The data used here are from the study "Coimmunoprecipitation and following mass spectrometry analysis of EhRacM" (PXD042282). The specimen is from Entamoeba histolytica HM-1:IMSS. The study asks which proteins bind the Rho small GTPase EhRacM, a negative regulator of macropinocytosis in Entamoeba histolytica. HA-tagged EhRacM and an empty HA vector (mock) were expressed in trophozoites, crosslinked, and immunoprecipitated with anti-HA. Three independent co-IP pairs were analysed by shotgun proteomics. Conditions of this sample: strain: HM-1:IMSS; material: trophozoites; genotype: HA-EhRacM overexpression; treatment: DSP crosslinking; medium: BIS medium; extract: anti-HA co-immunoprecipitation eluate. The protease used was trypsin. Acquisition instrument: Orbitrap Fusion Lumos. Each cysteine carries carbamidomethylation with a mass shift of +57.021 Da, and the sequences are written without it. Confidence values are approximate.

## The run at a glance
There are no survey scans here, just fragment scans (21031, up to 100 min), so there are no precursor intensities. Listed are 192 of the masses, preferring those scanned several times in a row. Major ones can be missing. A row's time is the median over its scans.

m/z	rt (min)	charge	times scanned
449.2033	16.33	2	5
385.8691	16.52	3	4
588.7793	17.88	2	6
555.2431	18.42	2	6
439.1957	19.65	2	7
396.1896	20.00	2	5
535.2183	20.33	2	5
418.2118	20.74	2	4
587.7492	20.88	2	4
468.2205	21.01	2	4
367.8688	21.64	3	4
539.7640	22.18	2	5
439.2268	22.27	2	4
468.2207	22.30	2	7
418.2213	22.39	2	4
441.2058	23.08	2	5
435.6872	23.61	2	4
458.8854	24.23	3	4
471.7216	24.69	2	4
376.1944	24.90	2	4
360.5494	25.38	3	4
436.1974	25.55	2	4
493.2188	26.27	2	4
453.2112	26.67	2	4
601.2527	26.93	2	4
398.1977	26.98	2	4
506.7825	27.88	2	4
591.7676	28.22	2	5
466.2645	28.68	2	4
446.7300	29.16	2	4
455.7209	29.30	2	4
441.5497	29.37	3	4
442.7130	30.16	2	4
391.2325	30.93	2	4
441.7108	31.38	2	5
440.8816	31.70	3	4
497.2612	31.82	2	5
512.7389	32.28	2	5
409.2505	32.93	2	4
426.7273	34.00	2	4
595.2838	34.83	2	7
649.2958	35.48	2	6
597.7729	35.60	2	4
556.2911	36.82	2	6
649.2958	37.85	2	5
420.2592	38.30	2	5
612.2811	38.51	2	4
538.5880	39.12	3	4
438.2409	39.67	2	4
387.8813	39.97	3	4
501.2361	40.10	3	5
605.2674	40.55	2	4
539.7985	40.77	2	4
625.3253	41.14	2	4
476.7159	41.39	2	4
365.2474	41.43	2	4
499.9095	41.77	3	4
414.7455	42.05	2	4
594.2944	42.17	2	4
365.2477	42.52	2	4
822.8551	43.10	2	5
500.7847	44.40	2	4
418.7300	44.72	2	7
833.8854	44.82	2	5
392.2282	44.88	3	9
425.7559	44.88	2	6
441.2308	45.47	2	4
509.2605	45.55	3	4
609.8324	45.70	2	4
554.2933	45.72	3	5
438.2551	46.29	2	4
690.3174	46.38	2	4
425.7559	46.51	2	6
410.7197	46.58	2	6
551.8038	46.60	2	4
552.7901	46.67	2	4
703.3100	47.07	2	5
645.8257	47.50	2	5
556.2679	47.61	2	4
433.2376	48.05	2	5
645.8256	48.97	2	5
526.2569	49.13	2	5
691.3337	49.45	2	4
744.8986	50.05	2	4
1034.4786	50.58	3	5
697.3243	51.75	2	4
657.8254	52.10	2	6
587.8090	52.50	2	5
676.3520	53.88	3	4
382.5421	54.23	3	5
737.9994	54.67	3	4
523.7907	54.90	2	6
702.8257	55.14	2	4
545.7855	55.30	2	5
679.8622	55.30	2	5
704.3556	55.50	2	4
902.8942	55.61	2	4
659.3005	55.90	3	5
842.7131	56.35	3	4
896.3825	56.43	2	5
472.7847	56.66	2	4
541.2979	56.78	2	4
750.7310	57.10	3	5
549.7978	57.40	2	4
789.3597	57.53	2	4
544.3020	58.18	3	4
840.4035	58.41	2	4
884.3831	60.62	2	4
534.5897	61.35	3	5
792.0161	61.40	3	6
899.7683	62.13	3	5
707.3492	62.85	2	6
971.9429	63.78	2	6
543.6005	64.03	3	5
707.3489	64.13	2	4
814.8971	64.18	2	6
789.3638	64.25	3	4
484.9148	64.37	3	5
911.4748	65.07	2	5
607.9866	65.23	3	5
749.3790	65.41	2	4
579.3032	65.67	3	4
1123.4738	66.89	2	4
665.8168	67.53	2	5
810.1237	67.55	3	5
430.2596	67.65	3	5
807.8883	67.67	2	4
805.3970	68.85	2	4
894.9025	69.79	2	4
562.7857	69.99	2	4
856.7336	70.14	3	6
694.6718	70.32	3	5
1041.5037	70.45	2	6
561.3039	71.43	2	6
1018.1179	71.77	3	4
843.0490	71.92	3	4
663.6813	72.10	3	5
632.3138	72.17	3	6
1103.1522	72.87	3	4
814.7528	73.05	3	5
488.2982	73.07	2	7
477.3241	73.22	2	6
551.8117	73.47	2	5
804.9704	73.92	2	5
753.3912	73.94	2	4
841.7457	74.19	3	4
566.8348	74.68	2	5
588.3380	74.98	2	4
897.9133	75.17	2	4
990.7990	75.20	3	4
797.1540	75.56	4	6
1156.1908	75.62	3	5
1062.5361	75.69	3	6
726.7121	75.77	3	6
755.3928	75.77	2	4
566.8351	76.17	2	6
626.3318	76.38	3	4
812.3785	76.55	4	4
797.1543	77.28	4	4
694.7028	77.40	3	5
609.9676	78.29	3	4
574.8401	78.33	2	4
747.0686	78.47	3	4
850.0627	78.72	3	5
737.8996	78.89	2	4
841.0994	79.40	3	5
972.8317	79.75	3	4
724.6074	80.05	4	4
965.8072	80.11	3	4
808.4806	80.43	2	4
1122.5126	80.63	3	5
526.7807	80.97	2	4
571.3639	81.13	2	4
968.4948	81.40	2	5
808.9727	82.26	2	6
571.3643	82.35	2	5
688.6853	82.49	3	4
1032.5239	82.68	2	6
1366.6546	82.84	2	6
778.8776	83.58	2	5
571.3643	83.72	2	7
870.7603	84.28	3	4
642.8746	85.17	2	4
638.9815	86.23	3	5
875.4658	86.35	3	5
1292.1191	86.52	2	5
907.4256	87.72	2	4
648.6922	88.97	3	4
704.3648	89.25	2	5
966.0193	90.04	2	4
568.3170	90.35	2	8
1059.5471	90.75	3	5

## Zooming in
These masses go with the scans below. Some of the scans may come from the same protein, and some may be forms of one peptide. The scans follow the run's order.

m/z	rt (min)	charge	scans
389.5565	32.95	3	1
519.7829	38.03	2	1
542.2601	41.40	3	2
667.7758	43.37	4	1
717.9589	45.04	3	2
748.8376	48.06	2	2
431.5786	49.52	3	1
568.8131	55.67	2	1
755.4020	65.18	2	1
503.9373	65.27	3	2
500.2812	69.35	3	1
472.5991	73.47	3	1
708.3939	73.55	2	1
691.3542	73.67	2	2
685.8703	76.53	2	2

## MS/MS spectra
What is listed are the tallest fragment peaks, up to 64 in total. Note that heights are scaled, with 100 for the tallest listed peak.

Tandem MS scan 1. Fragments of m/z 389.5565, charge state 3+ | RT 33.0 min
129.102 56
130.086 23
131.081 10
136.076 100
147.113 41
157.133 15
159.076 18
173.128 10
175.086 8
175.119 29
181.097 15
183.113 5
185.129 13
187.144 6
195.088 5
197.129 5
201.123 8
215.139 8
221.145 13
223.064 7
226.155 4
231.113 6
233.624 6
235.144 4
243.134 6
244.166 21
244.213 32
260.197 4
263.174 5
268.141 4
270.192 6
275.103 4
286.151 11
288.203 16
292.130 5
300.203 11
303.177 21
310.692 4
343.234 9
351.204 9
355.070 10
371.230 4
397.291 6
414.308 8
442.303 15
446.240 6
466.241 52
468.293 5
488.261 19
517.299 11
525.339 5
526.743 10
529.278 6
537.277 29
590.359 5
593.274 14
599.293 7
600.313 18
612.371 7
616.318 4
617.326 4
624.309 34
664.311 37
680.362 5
Top candidate: KITVTSAYQR (confidence 99%)
Interpreted peaks:
136.076,imm. Y
175.119,y1
233.624,y3^2
263.174,b5-H2O^2
286.151,y2-NH3
303.177,y2
343.234,b3
414.308,a4
442.303,b4
466.241,y3
488.261,b9-NH3^2
525.339,b5-H2O
537.277,y4
612.371,b6-H2O
624.309,y5

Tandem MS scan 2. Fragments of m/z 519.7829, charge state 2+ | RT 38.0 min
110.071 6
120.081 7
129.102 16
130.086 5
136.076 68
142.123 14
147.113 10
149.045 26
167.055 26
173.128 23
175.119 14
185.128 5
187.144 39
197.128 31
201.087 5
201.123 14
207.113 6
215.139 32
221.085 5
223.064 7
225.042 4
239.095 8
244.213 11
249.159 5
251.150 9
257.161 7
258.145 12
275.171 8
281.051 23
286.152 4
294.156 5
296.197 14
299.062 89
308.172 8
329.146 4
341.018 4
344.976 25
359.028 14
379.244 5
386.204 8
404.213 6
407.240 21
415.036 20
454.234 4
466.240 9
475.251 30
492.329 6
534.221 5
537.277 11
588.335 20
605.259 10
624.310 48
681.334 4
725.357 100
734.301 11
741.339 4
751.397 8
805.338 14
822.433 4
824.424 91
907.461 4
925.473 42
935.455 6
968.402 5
Compared with scan 1, this peptide measures about 128.10 Da lighter. Shared peaks include that scan's y1, y3, y4 and y5. Moved by the same mass: that scan's b3 to 215.139 (b2 here).
Top candidate: ITVTSAYQR (confidence 99%)
Interpreted peaks:
136.076,imm. Y
173.128,internal TV-CO
175.119,y1
187.144,a2
197.128,b2-H2O
201.123,internal TV
215.139,b2
286.152,y2-NH3
296.197,b3-H2O
454.234,y8-H2O^2
466.240,y3
537.277,y4
624.310,y5
725.357,y6
824.424,y7
907.461,y8-H2O
925.473,y8
Likely interfering peptide: KM[+15.9949]EEAEAYLAEQK, charge 3, m/z 519.25; its peaks: y1 147.113, y2 275.171, y3 404.213, y4 475.251, b4 534.221, y5 588.335, b5 605.259, b6 734.301, y6 751.397, b7 805.338, y7 822.433, b8 968.402

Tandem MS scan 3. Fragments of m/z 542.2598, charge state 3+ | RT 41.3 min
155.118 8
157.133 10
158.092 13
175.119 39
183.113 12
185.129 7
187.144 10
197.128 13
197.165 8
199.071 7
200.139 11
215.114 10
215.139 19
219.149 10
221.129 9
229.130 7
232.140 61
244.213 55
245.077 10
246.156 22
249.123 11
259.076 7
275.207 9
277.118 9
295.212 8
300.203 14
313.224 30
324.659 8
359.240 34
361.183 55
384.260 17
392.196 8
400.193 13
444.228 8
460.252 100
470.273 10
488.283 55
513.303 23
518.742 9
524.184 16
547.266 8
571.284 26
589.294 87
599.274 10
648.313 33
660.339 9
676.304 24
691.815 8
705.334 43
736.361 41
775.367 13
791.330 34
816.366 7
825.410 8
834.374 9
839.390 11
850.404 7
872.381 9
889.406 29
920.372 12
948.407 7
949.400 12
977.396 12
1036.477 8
Top candidate: KAIAEM[+15.9949]DNFEVEGR (confidence 99%)
Interpreted peaks:
157.133,internal AI-CO
158.092,y1-NH3
175.119,y1
183.113,b2-NH3
185.129,internal AI
200.139,b2
215.114,y2-NH3
232.140,y2
249.123,internal FE-CO
277.118,internal FE
295.212,b3-H2O
313.224,b3
361.183,y3
384.260,b4
460.252,y4
513.303,b5
518.742,b9^2
524.184,internal M[+15.9949]DNF
571.284,y5-H2O
589.294,y5
660.339,b6
736.361,y6
775.367,b7
825.410,b8-CH4SO
850.404,y7
872.381,b8-NH3
889.406,b8
948.407,y8-NH3
1036.477,b9
Likely interfering peptide: DQRFEDEGCEIAR, charge 3, m/z 542.24; its peaks: y2 246.156, y3 359.240, b3 400.193, y4 488.283, b4 547.266, y5 648.313, b5 676.304, y6 705.334, b6 791.330, y7 834.374, b7 920.372, y8 949.400, b8 977.396

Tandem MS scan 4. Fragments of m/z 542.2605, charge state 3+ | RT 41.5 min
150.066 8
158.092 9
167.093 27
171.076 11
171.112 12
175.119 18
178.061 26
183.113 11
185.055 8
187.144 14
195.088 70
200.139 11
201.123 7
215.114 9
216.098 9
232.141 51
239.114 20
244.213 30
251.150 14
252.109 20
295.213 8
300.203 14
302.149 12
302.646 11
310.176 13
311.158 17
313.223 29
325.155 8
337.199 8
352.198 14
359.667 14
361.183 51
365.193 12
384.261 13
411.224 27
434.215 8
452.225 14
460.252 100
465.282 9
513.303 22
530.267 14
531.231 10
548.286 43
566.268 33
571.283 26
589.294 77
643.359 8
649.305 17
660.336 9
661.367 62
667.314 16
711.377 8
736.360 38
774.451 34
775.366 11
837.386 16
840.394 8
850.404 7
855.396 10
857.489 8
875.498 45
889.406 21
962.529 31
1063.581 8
The same precursor as scan 3 and at about the same time. Shared peaks include scan 3's b8, y1, y2, y3, y4, y5, y6 and y7.
Top candidate: KAIAEM[+15.9949]DNFEVEGR (confidence 99%)
Interpreted peaks:
158.092,y1-NH3
175.119,y1
183.113,b2-NH3
200.139,b2
215.114,y2-NH3
232.141,y2
295.213,b3-H2O
313.223,b3
361.183,y3
384.261,b4
460.252,y4
513.303,b5
571.283,y5-H2O
589.294,y5
660.336,b6
736.360,y6
775.366,b7
850.404,y7
889.406,b8

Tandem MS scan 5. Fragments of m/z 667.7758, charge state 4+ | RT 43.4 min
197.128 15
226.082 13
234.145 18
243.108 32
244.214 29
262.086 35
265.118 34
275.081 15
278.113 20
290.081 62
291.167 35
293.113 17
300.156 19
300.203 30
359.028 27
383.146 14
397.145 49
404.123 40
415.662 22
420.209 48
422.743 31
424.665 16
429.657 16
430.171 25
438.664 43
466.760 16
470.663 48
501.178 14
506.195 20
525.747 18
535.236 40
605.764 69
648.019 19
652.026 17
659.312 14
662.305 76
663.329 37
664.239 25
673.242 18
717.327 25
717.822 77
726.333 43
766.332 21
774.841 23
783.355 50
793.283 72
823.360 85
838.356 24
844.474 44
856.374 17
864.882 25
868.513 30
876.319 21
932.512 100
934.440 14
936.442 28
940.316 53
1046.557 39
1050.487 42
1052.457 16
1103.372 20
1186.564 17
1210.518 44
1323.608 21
Top candidate: YEHSM[+15.9949]EM[+15.9949]YNQLCNICKDEGSK (confidence 99%)
Interpreted peaks:
234.145,y2
243.108,internal NQ
265.118,a2
275.081,internal CN
278.113,internal YN
291.167,y3
293.113,b2
397.145,b6^2
420.209,y4
430.171,b3
470.663,b7^2
501.178,internal EHSM[+15.9949]
525.747,y9^2
535.236,y5
605.764,y10^2
662.305,y11^2
663.329,y6
664.239,b5
673.242,b10^2
717.327,y12-H2O^2
717.822,y12-NH3^2
726.333,y12^2
774.841,y13-NH3^2
783.355,y13^2
793.283,b6
823.360,y7
856.374,y14-NH3^2
864.882,y14^2
876.319,b7-CH4SO
936.442,y8
940.316,b7
1050.487,y9
1103.372,b8
1210.518,y10
1323.608,y11

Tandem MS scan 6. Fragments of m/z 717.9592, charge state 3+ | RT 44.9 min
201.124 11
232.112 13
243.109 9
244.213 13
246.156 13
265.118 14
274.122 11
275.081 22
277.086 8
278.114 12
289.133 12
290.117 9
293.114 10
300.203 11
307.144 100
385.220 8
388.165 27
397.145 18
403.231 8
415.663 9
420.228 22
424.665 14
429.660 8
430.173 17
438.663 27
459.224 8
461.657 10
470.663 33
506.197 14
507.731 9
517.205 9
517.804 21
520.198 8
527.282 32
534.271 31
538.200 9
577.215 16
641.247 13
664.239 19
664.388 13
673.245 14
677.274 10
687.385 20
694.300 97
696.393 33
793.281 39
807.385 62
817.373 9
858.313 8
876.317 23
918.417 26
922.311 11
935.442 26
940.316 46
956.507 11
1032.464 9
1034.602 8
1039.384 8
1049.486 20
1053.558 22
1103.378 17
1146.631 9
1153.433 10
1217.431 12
Compared with scan 5, this peptide measures about 516.22 Da lighter. The peaks in common include scan 5's b3, b5, b6, b6^2, b7, b7^2, b8 and b10^2. Moved by the same mass: that scan's y7 to 307.144 (y2 here), y8 to 420.228 (y3 here), y9 to 534.271 (y4 here), y10 to 694.300 (y5 here), y11 to 807.385 (y6 here).
Top candidate: YEHSM[+15.9949]EM[+15.9949]YNQLCNICK (confidence 99%)
Interpreted peaks:
243.109,internal NQ
265.118,a2
274.122,internal LC
275.081,internal CN
277.086,internal M[+15.9949]E
278.114,internal YN
289.133,y2-H2O
290.117,y2-NH3
293.114,b2
307.144,y2
388.165,internal LCN
397.145,b6^2
420.228,y3
430.173,b3
461.657,b7-H2O^2
470.663,b7^2
517.205,b4
534.271,y4
664.239,b5
673.245,b10^2
677.274,y5-NH3
694.300,y5
793.281,b6
807.385,y6
858.313,b13-NH3^2
876.317,b7-CH4SO
918.417,y7-NH3
922.311,b7-H2O
935.442,y7
940.316,b7
1032.464,y8-NH3
1039.384,b8-CH4SO
1049.486,y8
1103.378,b8
1153.433,b9-CH4SO
1217.431,b9

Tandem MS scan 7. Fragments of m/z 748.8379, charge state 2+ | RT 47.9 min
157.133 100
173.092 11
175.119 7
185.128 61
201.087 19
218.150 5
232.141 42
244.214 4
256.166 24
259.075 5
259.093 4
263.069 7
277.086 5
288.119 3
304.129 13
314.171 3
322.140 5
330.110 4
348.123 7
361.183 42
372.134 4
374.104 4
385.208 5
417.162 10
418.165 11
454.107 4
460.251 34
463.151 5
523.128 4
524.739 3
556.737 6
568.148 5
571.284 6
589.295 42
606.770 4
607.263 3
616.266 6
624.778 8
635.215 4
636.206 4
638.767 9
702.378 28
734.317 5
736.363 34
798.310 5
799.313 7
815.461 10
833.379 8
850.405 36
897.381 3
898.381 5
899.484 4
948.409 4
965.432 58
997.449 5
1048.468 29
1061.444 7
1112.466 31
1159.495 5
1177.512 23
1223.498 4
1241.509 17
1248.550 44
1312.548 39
Compared with scan 3, this peptide measures about 128.10 Da lighter. The peaks in common include scan 3's y1, y2, y3, y4, y5, y6 and y7. Moved by the same mass: scan 3's b3 to 185.128 (b2 here), b4 to 256.166 (b3 here), b5 to 385.208 (b4 here).
Top candidate: AIAEM[+15.9949]DNFEVEGR (confidence 99%)
Interpreted peaks:
157.133,a2
173.092,internal AE-CO
175.119,y1
185.128,b2
201.087,internal AE
232.141,y2
256.166,b3
259.075,internal EM[+15.9949]-H2O
263.069,internal M[+15.9949]D
277.086,internal EM[+15.9949]
314.171,internal IAE
330.110,internal AEM[+15.9949]-H2O
348.123,internal AEM[+15.9949]
361.183,y3
385.208,b4
460.251,y4
463.151,internal AEM[+15.9949]D
524.739,y9-CH4SO^2
556.737,y9^2
571.284,y5-H2O
589.295,y5
736.363,y6
833.379,y7-NH3
850.405,y7
948.409,y8-NH3
965.432,y8
1048.468,y9-CH4SO
1112.466,y9
1177.512,y10-CH4SO
1223.498,y10-H2O
1241.509,y10
1248.550,y11-CH4SO
1312.548,y11

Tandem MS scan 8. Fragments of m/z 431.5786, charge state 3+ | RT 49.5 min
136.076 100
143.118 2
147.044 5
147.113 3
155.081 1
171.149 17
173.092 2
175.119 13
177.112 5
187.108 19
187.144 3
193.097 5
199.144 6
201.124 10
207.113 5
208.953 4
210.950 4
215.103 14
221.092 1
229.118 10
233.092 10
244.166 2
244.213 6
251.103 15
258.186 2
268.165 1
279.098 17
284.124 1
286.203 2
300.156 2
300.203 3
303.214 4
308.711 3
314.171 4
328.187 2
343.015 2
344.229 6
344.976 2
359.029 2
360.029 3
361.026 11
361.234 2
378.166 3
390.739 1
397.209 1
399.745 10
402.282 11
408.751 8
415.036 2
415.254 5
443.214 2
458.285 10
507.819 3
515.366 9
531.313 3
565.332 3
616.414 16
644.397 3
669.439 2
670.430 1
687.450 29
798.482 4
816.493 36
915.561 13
Top candidate: YDVVEATIVKR (confidence 99%)
Interpreted peaks:
136.076,imm. Y
155.081,internal AT-H2O
171.149,internal VV-CO
173.092,internal AT
175.119,y1
187.108,internal DV-CO
199.144,internal VV
201.124,internal VE-CO
215.103,internal DV
229.118,internal VE
251.103,a2
258.186,y4^2
279.098,b2
300.156,internal VEA
303.214,y2
308.711,y5^2
314.171,internal DVV
328.187,internal VVE
344.229,y6^2
378.166,b3
399.745,y7-H2O^2
402.282,y3
408.751,y7^2
443.214,internal DVVE
458.285,y8^2
507.819,y9^2
515.366,y4
565.332,y10^2
616.414,y5
669.439,y6-H2O
670.430,y6-NH3
687.450,y6
798.482,y7-H2O
816.493,y7
915.561,y8

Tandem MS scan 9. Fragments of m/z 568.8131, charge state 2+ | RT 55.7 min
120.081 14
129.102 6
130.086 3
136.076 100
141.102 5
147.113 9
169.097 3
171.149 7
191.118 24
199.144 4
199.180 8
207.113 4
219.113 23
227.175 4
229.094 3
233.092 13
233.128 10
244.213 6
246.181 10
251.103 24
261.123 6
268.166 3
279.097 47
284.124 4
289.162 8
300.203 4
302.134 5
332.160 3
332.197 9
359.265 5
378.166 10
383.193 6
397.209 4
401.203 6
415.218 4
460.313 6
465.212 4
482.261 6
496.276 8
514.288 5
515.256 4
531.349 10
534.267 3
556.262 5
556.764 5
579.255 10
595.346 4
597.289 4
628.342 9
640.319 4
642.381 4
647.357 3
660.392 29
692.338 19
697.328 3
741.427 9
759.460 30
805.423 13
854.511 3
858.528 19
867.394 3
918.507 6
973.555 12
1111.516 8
Against scan 8, this peptide measures about 156.10 Da lighter. Recurring here: that scan's b2 and b3. Moved by the same mass: that scan's y2 to 147.113 (y1 here), y3 to 246.181 (y2 here), y4 to 359.265 (y3 here), y5 to 460.313 (y4 here), y6 to 531.349 (y5 here).
Top candidate: YDVVEATIVK (confidence 99%)
Interpreted peaks:
129.102,y1-H2O
130.086,y1-NH3
136.076,imm. Y
147.113,y1
171.149,internal VV-CO
199.144,internal VV
246.181,y2
251.103,a2
279.097,b2
284.124,internal EAT-H2O
302.134,internal EAT
359.265,y3
378.166,b3
401.203,internal VEAT
415.218,internal EATI
460.313,y4
531.349,y5
642.381,y6-H2O
660.392,y6
759.460,y7
858.528,y8
973.555,y9

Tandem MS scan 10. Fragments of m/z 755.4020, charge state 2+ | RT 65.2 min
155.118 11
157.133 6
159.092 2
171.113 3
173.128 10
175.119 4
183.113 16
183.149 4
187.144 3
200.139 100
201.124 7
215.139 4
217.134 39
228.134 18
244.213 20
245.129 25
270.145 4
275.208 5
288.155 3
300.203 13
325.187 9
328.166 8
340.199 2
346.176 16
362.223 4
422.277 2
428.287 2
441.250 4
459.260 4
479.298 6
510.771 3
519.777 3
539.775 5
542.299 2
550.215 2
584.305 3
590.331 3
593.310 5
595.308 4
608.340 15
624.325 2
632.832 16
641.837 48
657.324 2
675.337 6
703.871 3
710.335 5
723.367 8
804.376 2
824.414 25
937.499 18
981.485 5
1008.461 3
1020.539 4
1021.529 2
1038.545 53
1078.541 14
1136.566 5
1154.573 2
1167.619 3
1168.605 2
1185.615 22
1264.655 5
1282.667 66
Top candidate: NLPFTLTDEGFKK (confidence 99%)
Interpreted peaks:
187.144,internal TL-CO
200.139,a2
215.139,internal TL
217.134,internal PF-CO
228.134,b2
245.129,internal PF
275.208,y2
325.187,b3
328.166,internal PFT-H2O
346.176,internal PFT
422.277,y3
459.260,internal LPFT
479.298,y4
510.771,y9-H2O^2
519.777,y9^2
584.305,y10-H2O^2
590.331,y5-H2O
593.310,y10^2
608.340,y5
632.832,y11-H2O^2
641.837,y11^2
675.337,internal PFTLTD
723.367,y6
824.414,y7
937.499,y8
1020.539,y9-H2O
1021.529,y9-NH3
1038.545,y9
1185.615,y10
1264.655,y11-H2O
1282.667,y11

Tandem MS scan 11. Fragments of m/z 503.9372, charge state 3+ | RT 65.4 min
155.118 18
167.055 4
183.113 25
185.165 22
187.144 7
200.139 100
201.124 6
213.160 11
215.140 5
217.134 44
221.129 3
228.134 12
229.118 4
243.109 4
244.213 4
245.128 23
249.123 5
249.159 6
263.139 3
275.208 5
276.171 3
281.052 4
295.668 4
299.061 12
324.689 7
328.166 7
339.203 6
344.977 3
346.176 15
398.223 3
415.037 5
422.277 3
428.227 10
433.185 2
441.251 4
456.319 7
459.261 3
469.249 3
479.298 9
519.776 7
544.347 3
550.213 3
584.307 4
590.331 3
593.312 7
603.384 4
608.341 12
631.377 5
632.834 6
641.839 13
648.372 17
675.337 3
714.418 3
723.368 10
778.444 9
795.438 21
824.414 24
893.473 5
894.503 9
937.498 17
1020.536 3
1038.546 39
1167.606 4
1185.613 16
The same neutral mass as scan 10, at another charge and at about the same time. The peaks in common include scan 10's y6, y7, y8, y9, y9^2, y10, y10^2 and y11^2.
Top candidate: NLPFTLTDEGFKK (confidence 99%)
Interpreted peaks:
187.144,internal TL-CO
200.139,a2
215.140,internal TL
217.134,internal PF-CO
221.129,internal FT-CO
228.134,b2
245.128,internal PF
249.123,internal FT
275.208,y2
276.171,internal FK
295.668,y5-H2O^2
328.166,internal PFT-H2O
346.176,internal PFT
422.277,y3
428.227,y11^3
459.261,internal LPFT
469.249,y8^2
479.298,y4
519.776,y9^2
584.307,y10-H2O^2
590.331,y5-H2O
593.312,y10^2
608.341,y5
632.834,y11-H2O^2
641.839,y11^2
675.337,internal PFTLTD
723.368,y6
824.414,y7
937.498,y8
1020.536,y9-H2O
1038.546,y9
1167.606,y10-H2O
1185.613,y10

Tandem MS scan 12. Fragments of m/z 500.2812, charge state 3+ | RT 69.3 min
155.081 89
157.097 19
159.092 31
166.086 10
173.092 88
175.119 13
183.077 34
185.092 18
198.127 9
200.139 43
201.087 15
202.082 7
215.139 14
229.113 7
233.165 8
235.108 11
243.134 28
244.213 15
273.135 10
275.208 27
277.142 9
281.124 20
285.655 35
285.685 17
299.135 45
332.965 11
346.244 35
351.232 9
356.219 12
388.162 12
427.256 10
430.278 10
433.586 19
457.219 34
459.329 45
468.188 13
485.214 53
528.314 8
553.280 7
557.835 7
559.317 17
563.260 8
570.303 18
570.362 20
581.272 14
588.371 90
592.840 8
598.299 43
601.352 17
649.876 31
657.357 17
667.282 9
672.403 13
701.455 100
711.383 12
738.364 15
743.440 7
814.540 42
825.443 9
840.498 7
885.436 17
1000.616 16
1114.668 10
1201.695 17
Top candidate: EAPSNWLIEIAKK (confidence 99%)
Interpreted peaks:
157.097,internal PS-CO
159.092,imm. W
173.092,a2
183.077,b2-H2O
185.092,internal PS
200.139,internal AK
201.087,b2
202.082,internal SN
215.139,internal IE-CO
243.134,internal IE
275.208,y2
281.124,internal PSN-H2O
285.685,y5-H2O^2
299.135,internal PSN
346.244,y3
351.232,y6^2
356.219,internal LIE
388.162,internal SNW
427.256,internal IEIA
433.586,y11^3
459.329,y4
485.214,internal PSNW
557.835,y9^2
570.362,y5-H2O
588.371,y5
592.840,y10-NH3^2
598.299,internal PSNWL
601.352,y10^2
649.876,y11^2
667.282,b6-H2O
701.455,y6
711.383,internal PSNWLI
814.540,y7
1000.616,y8
1114.668,y9
1201.695,y10

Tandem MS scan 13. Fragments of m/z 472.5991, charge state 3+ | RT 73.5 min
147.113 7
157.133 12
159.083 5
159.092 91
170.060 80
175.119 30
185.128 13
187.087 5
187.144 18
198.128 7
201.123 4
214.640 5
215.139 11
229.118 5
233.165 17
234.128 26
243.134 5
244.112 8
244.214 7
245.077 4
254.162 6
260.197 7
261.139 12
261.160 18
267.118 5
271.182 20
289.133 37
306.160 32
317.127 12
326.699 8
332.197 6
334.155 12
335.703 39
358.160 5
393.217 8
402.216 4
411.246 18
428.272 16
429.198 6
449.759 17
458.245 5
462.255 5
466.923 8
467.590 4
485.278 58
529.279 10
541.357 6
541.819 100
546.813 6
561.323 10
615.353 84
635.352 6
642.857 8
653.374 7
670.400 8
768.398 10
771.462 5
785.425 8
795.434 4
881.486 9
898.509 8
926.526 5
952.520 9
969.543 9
Top candidate: WFLALDEIPRR (confidence 99%)
Interpreted peaks:
157.133,internal LA-CO
159.092,imm. W
175.119,y1
185.128,internal LA
201.123,internal LD-CO
214.640,y3^2
215.139,internal EI-CO
229.118,internal LD
233.165,internal FL-CO
243.134,internal EI
245.077,internal DE
254.162,internal PR
261.160,internal FL
271.182,y4^2
306.160,a2
326.699,y5-H2O^2
332.197,internal FLA
334.155,b2
335.703,y5^2
358.160,internal LDE
393.217,y6^2
411.246,y3-NH3
428.272,y3
429.198,internal ALDE
449.759,y7^2
466.923,precursor-NH3^3
485.278,y8^2
541.357,y4
541.819,y9^2
615.353,y10^2
653.374,y5-NH3
670.400,y5
768.398,y6-NH3
785.425,y6
881.486,y7-NH3
898.509,y7
952.520,y8-NH3
969.543,y8

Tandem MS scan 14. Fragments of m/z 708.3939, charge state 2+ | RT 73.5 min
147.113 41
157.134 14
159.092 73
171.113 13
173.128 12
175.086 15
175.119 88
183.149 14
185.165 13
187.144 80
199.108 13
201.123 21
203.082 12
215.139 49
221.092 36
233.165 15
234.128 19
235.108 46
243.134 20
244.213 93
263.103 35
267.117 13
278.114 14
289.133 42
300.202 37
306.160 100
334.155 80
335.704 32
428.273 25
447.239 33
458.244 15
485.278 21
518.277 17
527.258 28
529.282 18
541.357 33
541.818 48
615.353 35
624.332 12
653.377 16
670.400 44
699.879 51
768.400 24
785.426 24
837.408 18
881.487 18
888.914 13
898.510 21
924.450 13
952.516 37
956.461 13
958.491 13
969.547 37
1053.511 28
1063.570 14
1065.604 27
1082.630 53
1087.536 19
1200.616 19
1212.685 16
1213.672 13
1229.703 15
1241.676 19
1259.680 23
Same neutral mass as scan 13, in a different charge state and at about the same time. Shared peaks include scan 13's y5, y5^2, y6, y7, y8, y8^2, y9^2 and y10^2.
Top candidate: WFLALDEIPRR (confidence 99%)
Interpreted peaks:
159.092,imm. W
175.119,y1
215.139,internal EI-CO
243.134,internal EI
306.160,a2
334.155,b2
335.704,y5^2
428.273,y3
447.239,b3
485.278,y8^2
518.277,b4
541.357,y4
541.818,y9^2
615.353,y10^2
653.377,y5-NH3
670.400,y5
699.879,precursor-NH3^2
768.400,y6-NH3
785.426,y6
881.487,y7-NH3
898.510,y7
952.516,y8-NH3
969.547,y8
1065.604,y9-NH3
1082.630,y9
1213.672,a10
1229.703,y10
1241.676,b10

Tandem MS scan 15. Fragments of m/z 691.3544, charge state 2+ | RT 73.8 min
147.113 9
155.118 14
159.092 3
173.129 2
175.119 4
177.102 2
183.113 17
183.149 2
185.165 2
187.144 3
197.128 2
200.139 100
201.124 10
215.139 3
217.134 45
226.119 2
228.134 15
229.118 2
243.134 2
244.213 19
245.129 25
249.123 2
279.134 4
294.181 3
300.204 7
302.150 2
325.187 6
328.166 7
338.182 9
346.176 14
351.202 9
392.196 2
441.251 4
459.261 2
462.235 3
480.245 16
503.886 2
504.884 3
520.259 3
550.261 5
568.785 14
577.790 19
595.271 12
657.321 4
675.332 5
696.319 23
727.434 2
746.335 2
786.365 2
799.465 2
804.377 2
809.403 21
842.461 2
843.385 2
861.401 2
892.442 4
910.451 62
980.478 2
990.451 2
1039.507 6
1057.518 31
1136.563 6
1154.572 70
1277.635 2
Compared with scan 10, the neutral mass is about 128.10 Da lighter. The peaks in common include scan 10's b2 and b3. Shifted by that mass: that scan's y2 to 147.113 (y1 here), y3 to 294.181 (y2 here), y4 to 351.202 (y3 here), y5 to 480.245 (y4 here), y6 to 595.271 (y5 here).
Top candidate: NLPFTLTDEGFK (confidence 99%)
Interpreted peaks:
147.113,y1
187.144,internal TL-CO
197.128,internal TL-H2O
200.139,a2
215.139,internal TL
217.134,internal PF-CO
228.134,b2
245.129,internal PF
249.123,internal FT
294.181,y2
325.187,b3
328.166,internal PFT-H2O
346.176,internal PFT
351.202,y3
459.261,internal LPFT
462.235,y4-H2O
480.245,y4
520.259,y9-H2O^2
568.785,y10-H2O^2
577.790,y10^2
595.271,y5
675.332,internal PFTLTD
696.319,y6
809.403,y7
892.442,y8-H2O
910.451,y8
1039.507,y9-H2O
1057.518,y9
1136.563,y10-H2O
1154.572,y10

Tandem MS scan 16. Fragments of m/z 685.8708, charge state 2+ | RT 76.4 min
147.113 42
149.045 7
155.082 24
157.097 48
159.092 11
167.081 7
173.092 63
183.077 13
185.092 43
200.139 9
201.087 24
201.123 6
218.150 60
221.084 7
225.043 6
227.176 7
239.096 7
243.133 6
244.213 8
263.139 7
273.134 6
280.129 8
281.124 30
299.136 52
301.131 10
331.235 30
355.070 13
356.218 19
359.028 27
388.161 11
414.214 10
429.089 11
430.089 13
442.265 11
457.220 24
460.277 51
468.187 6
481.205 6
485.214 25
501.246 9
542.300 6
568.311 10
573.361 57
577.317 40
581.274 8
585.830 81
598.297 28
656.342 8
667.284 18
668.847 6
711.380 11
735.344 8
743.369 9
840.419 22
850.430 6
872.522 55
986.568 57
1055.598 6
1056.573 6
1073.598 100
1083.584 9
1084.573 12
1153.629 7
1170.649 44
Compared with scan 12, this peptide measures about 128.09 Da lighter. Recurring here: that scan's b2. Moved by the same mass: scan 12's y2 to 147.113 (y1 here), y3 to 218.150 (y2 here), y4 to 331.235 (y3 here), y5 to 460.277 (y4 here), y6 to 573.361 (y5 here).
Top candidate: EAPSNWLIEIAK (confidence 99%)
Interpreted peaks:
147.113,y1
157.097,internal PS-CO
159.092,imm. W
167.081,internal PS-H2O
173.092,a2
183.077,b2-H2O
185.092,internal PS
200.139,y2-H2O
201.087,b2
201.123,y2-NH3
218.150,y2
227.176,internal LI
243.133,internal IE
273.134,internal NW-CO
280.129,b3-H2O
281.124,internal PSN-H2O
299.136,internal PSN
301.131,internal NW
331.235,y3
356.218,internal LIE
388.161,internal SNW
414.214,internal NWL
442.265,y4-H2O
460.277,y4
481.205,b5-H2O
485.214,internal PSNW
501.246,internal SNWL
542.300,internal WLIE
573.361,y5
577.317,y10-NH3^2
585.830,y10^2
598.297,internal PSNWL
667.284,b6-H2O
711.380,internal PSNWLI
872.522,y7
986.568,y8
1055.598,y9-H2O
1056.573,y9-NH3
1073.598,y9
1153.629,y10-NH3
1170.649,y10

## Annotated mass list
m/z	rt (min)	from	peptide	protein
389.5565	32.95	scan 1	KITVTSAYQR	Enhancer binding protein-1 (C4M5C4)
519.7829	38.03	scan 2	ITVTSAYQR	Enhancer binding protein-1 (C4M5C4)
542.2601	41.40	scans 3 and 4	KAIAEM[+15.9949]DNFEVEGR	Enhancer binding protein-1 (C4M5C4)
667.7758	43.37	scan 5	YEHSM[+15.9949]EM[+15.9949]YNQLCNICKDEGSK	Aminoacyl-histidine dipeptidase, putative (C4M4H1)
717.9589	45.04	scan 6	YEHSM[+15.9949]EM[+15.9949]YNQLCNICK	Aminoacyl-histidine dipeptidase, putative (C4M4H1)
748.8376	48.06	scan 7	AIAEM[+15.9949]DNFEVEGR	Enhancer binding protein-1 (C4M5C4)
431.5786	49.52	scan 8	YDVVEATIVKR	Enhancer binding protein-1 (C4M5C4)
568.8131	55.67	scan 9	YDVVEATIVK	Enhancer binding protein-1 (C4M5C4)
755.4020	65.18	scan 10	NLPFTLTDEGFKK	Enhancer binding protein-1 (C4M5C4)
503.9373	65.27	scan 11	NLPFTLTDEGFKK	Enhancer binding protein-1 (C4M5C4)
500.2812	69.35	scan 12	EAPSNWLIEIAKK	Aminoacyl-histidine dipeptidase, putative (C4M4H1)
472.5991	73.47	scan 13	WFLALDEIPRR	Aminoacyl-histidine dipeptidase, putative (C4M4H1)
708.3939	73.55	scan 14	WFLALDEIPRR	Aminoacyl-histidine dipeptidase, putative (C4M4H1)
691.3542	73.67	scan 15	NLPFTLTDEGFK	Enhancer binding protein-1 (C4M5C4)
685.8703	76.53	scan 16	EAPSNWLIEIAK	Aminoacyl-histidine dipeptidase, putative (C4M4H1)

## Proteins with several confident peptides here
- Scans 1, 2, 3, 4, 7, 8, 9, 10, 11 and 15: 8 peptides of Enhancer binding protein-1 (EHI_121780, C4M5C4). These scans cover residues 220-232, 237-247 and 273-296 of its 306 residues.
- Scans 5, 6, 12, 13, 14 and 16: 5 peptides of Aminoacyl-histidine dipeptidase, putative (EHI_042170, C4M4H1). These scans cover residues 9-29, 34-44 and 49-61 of its 516 residues.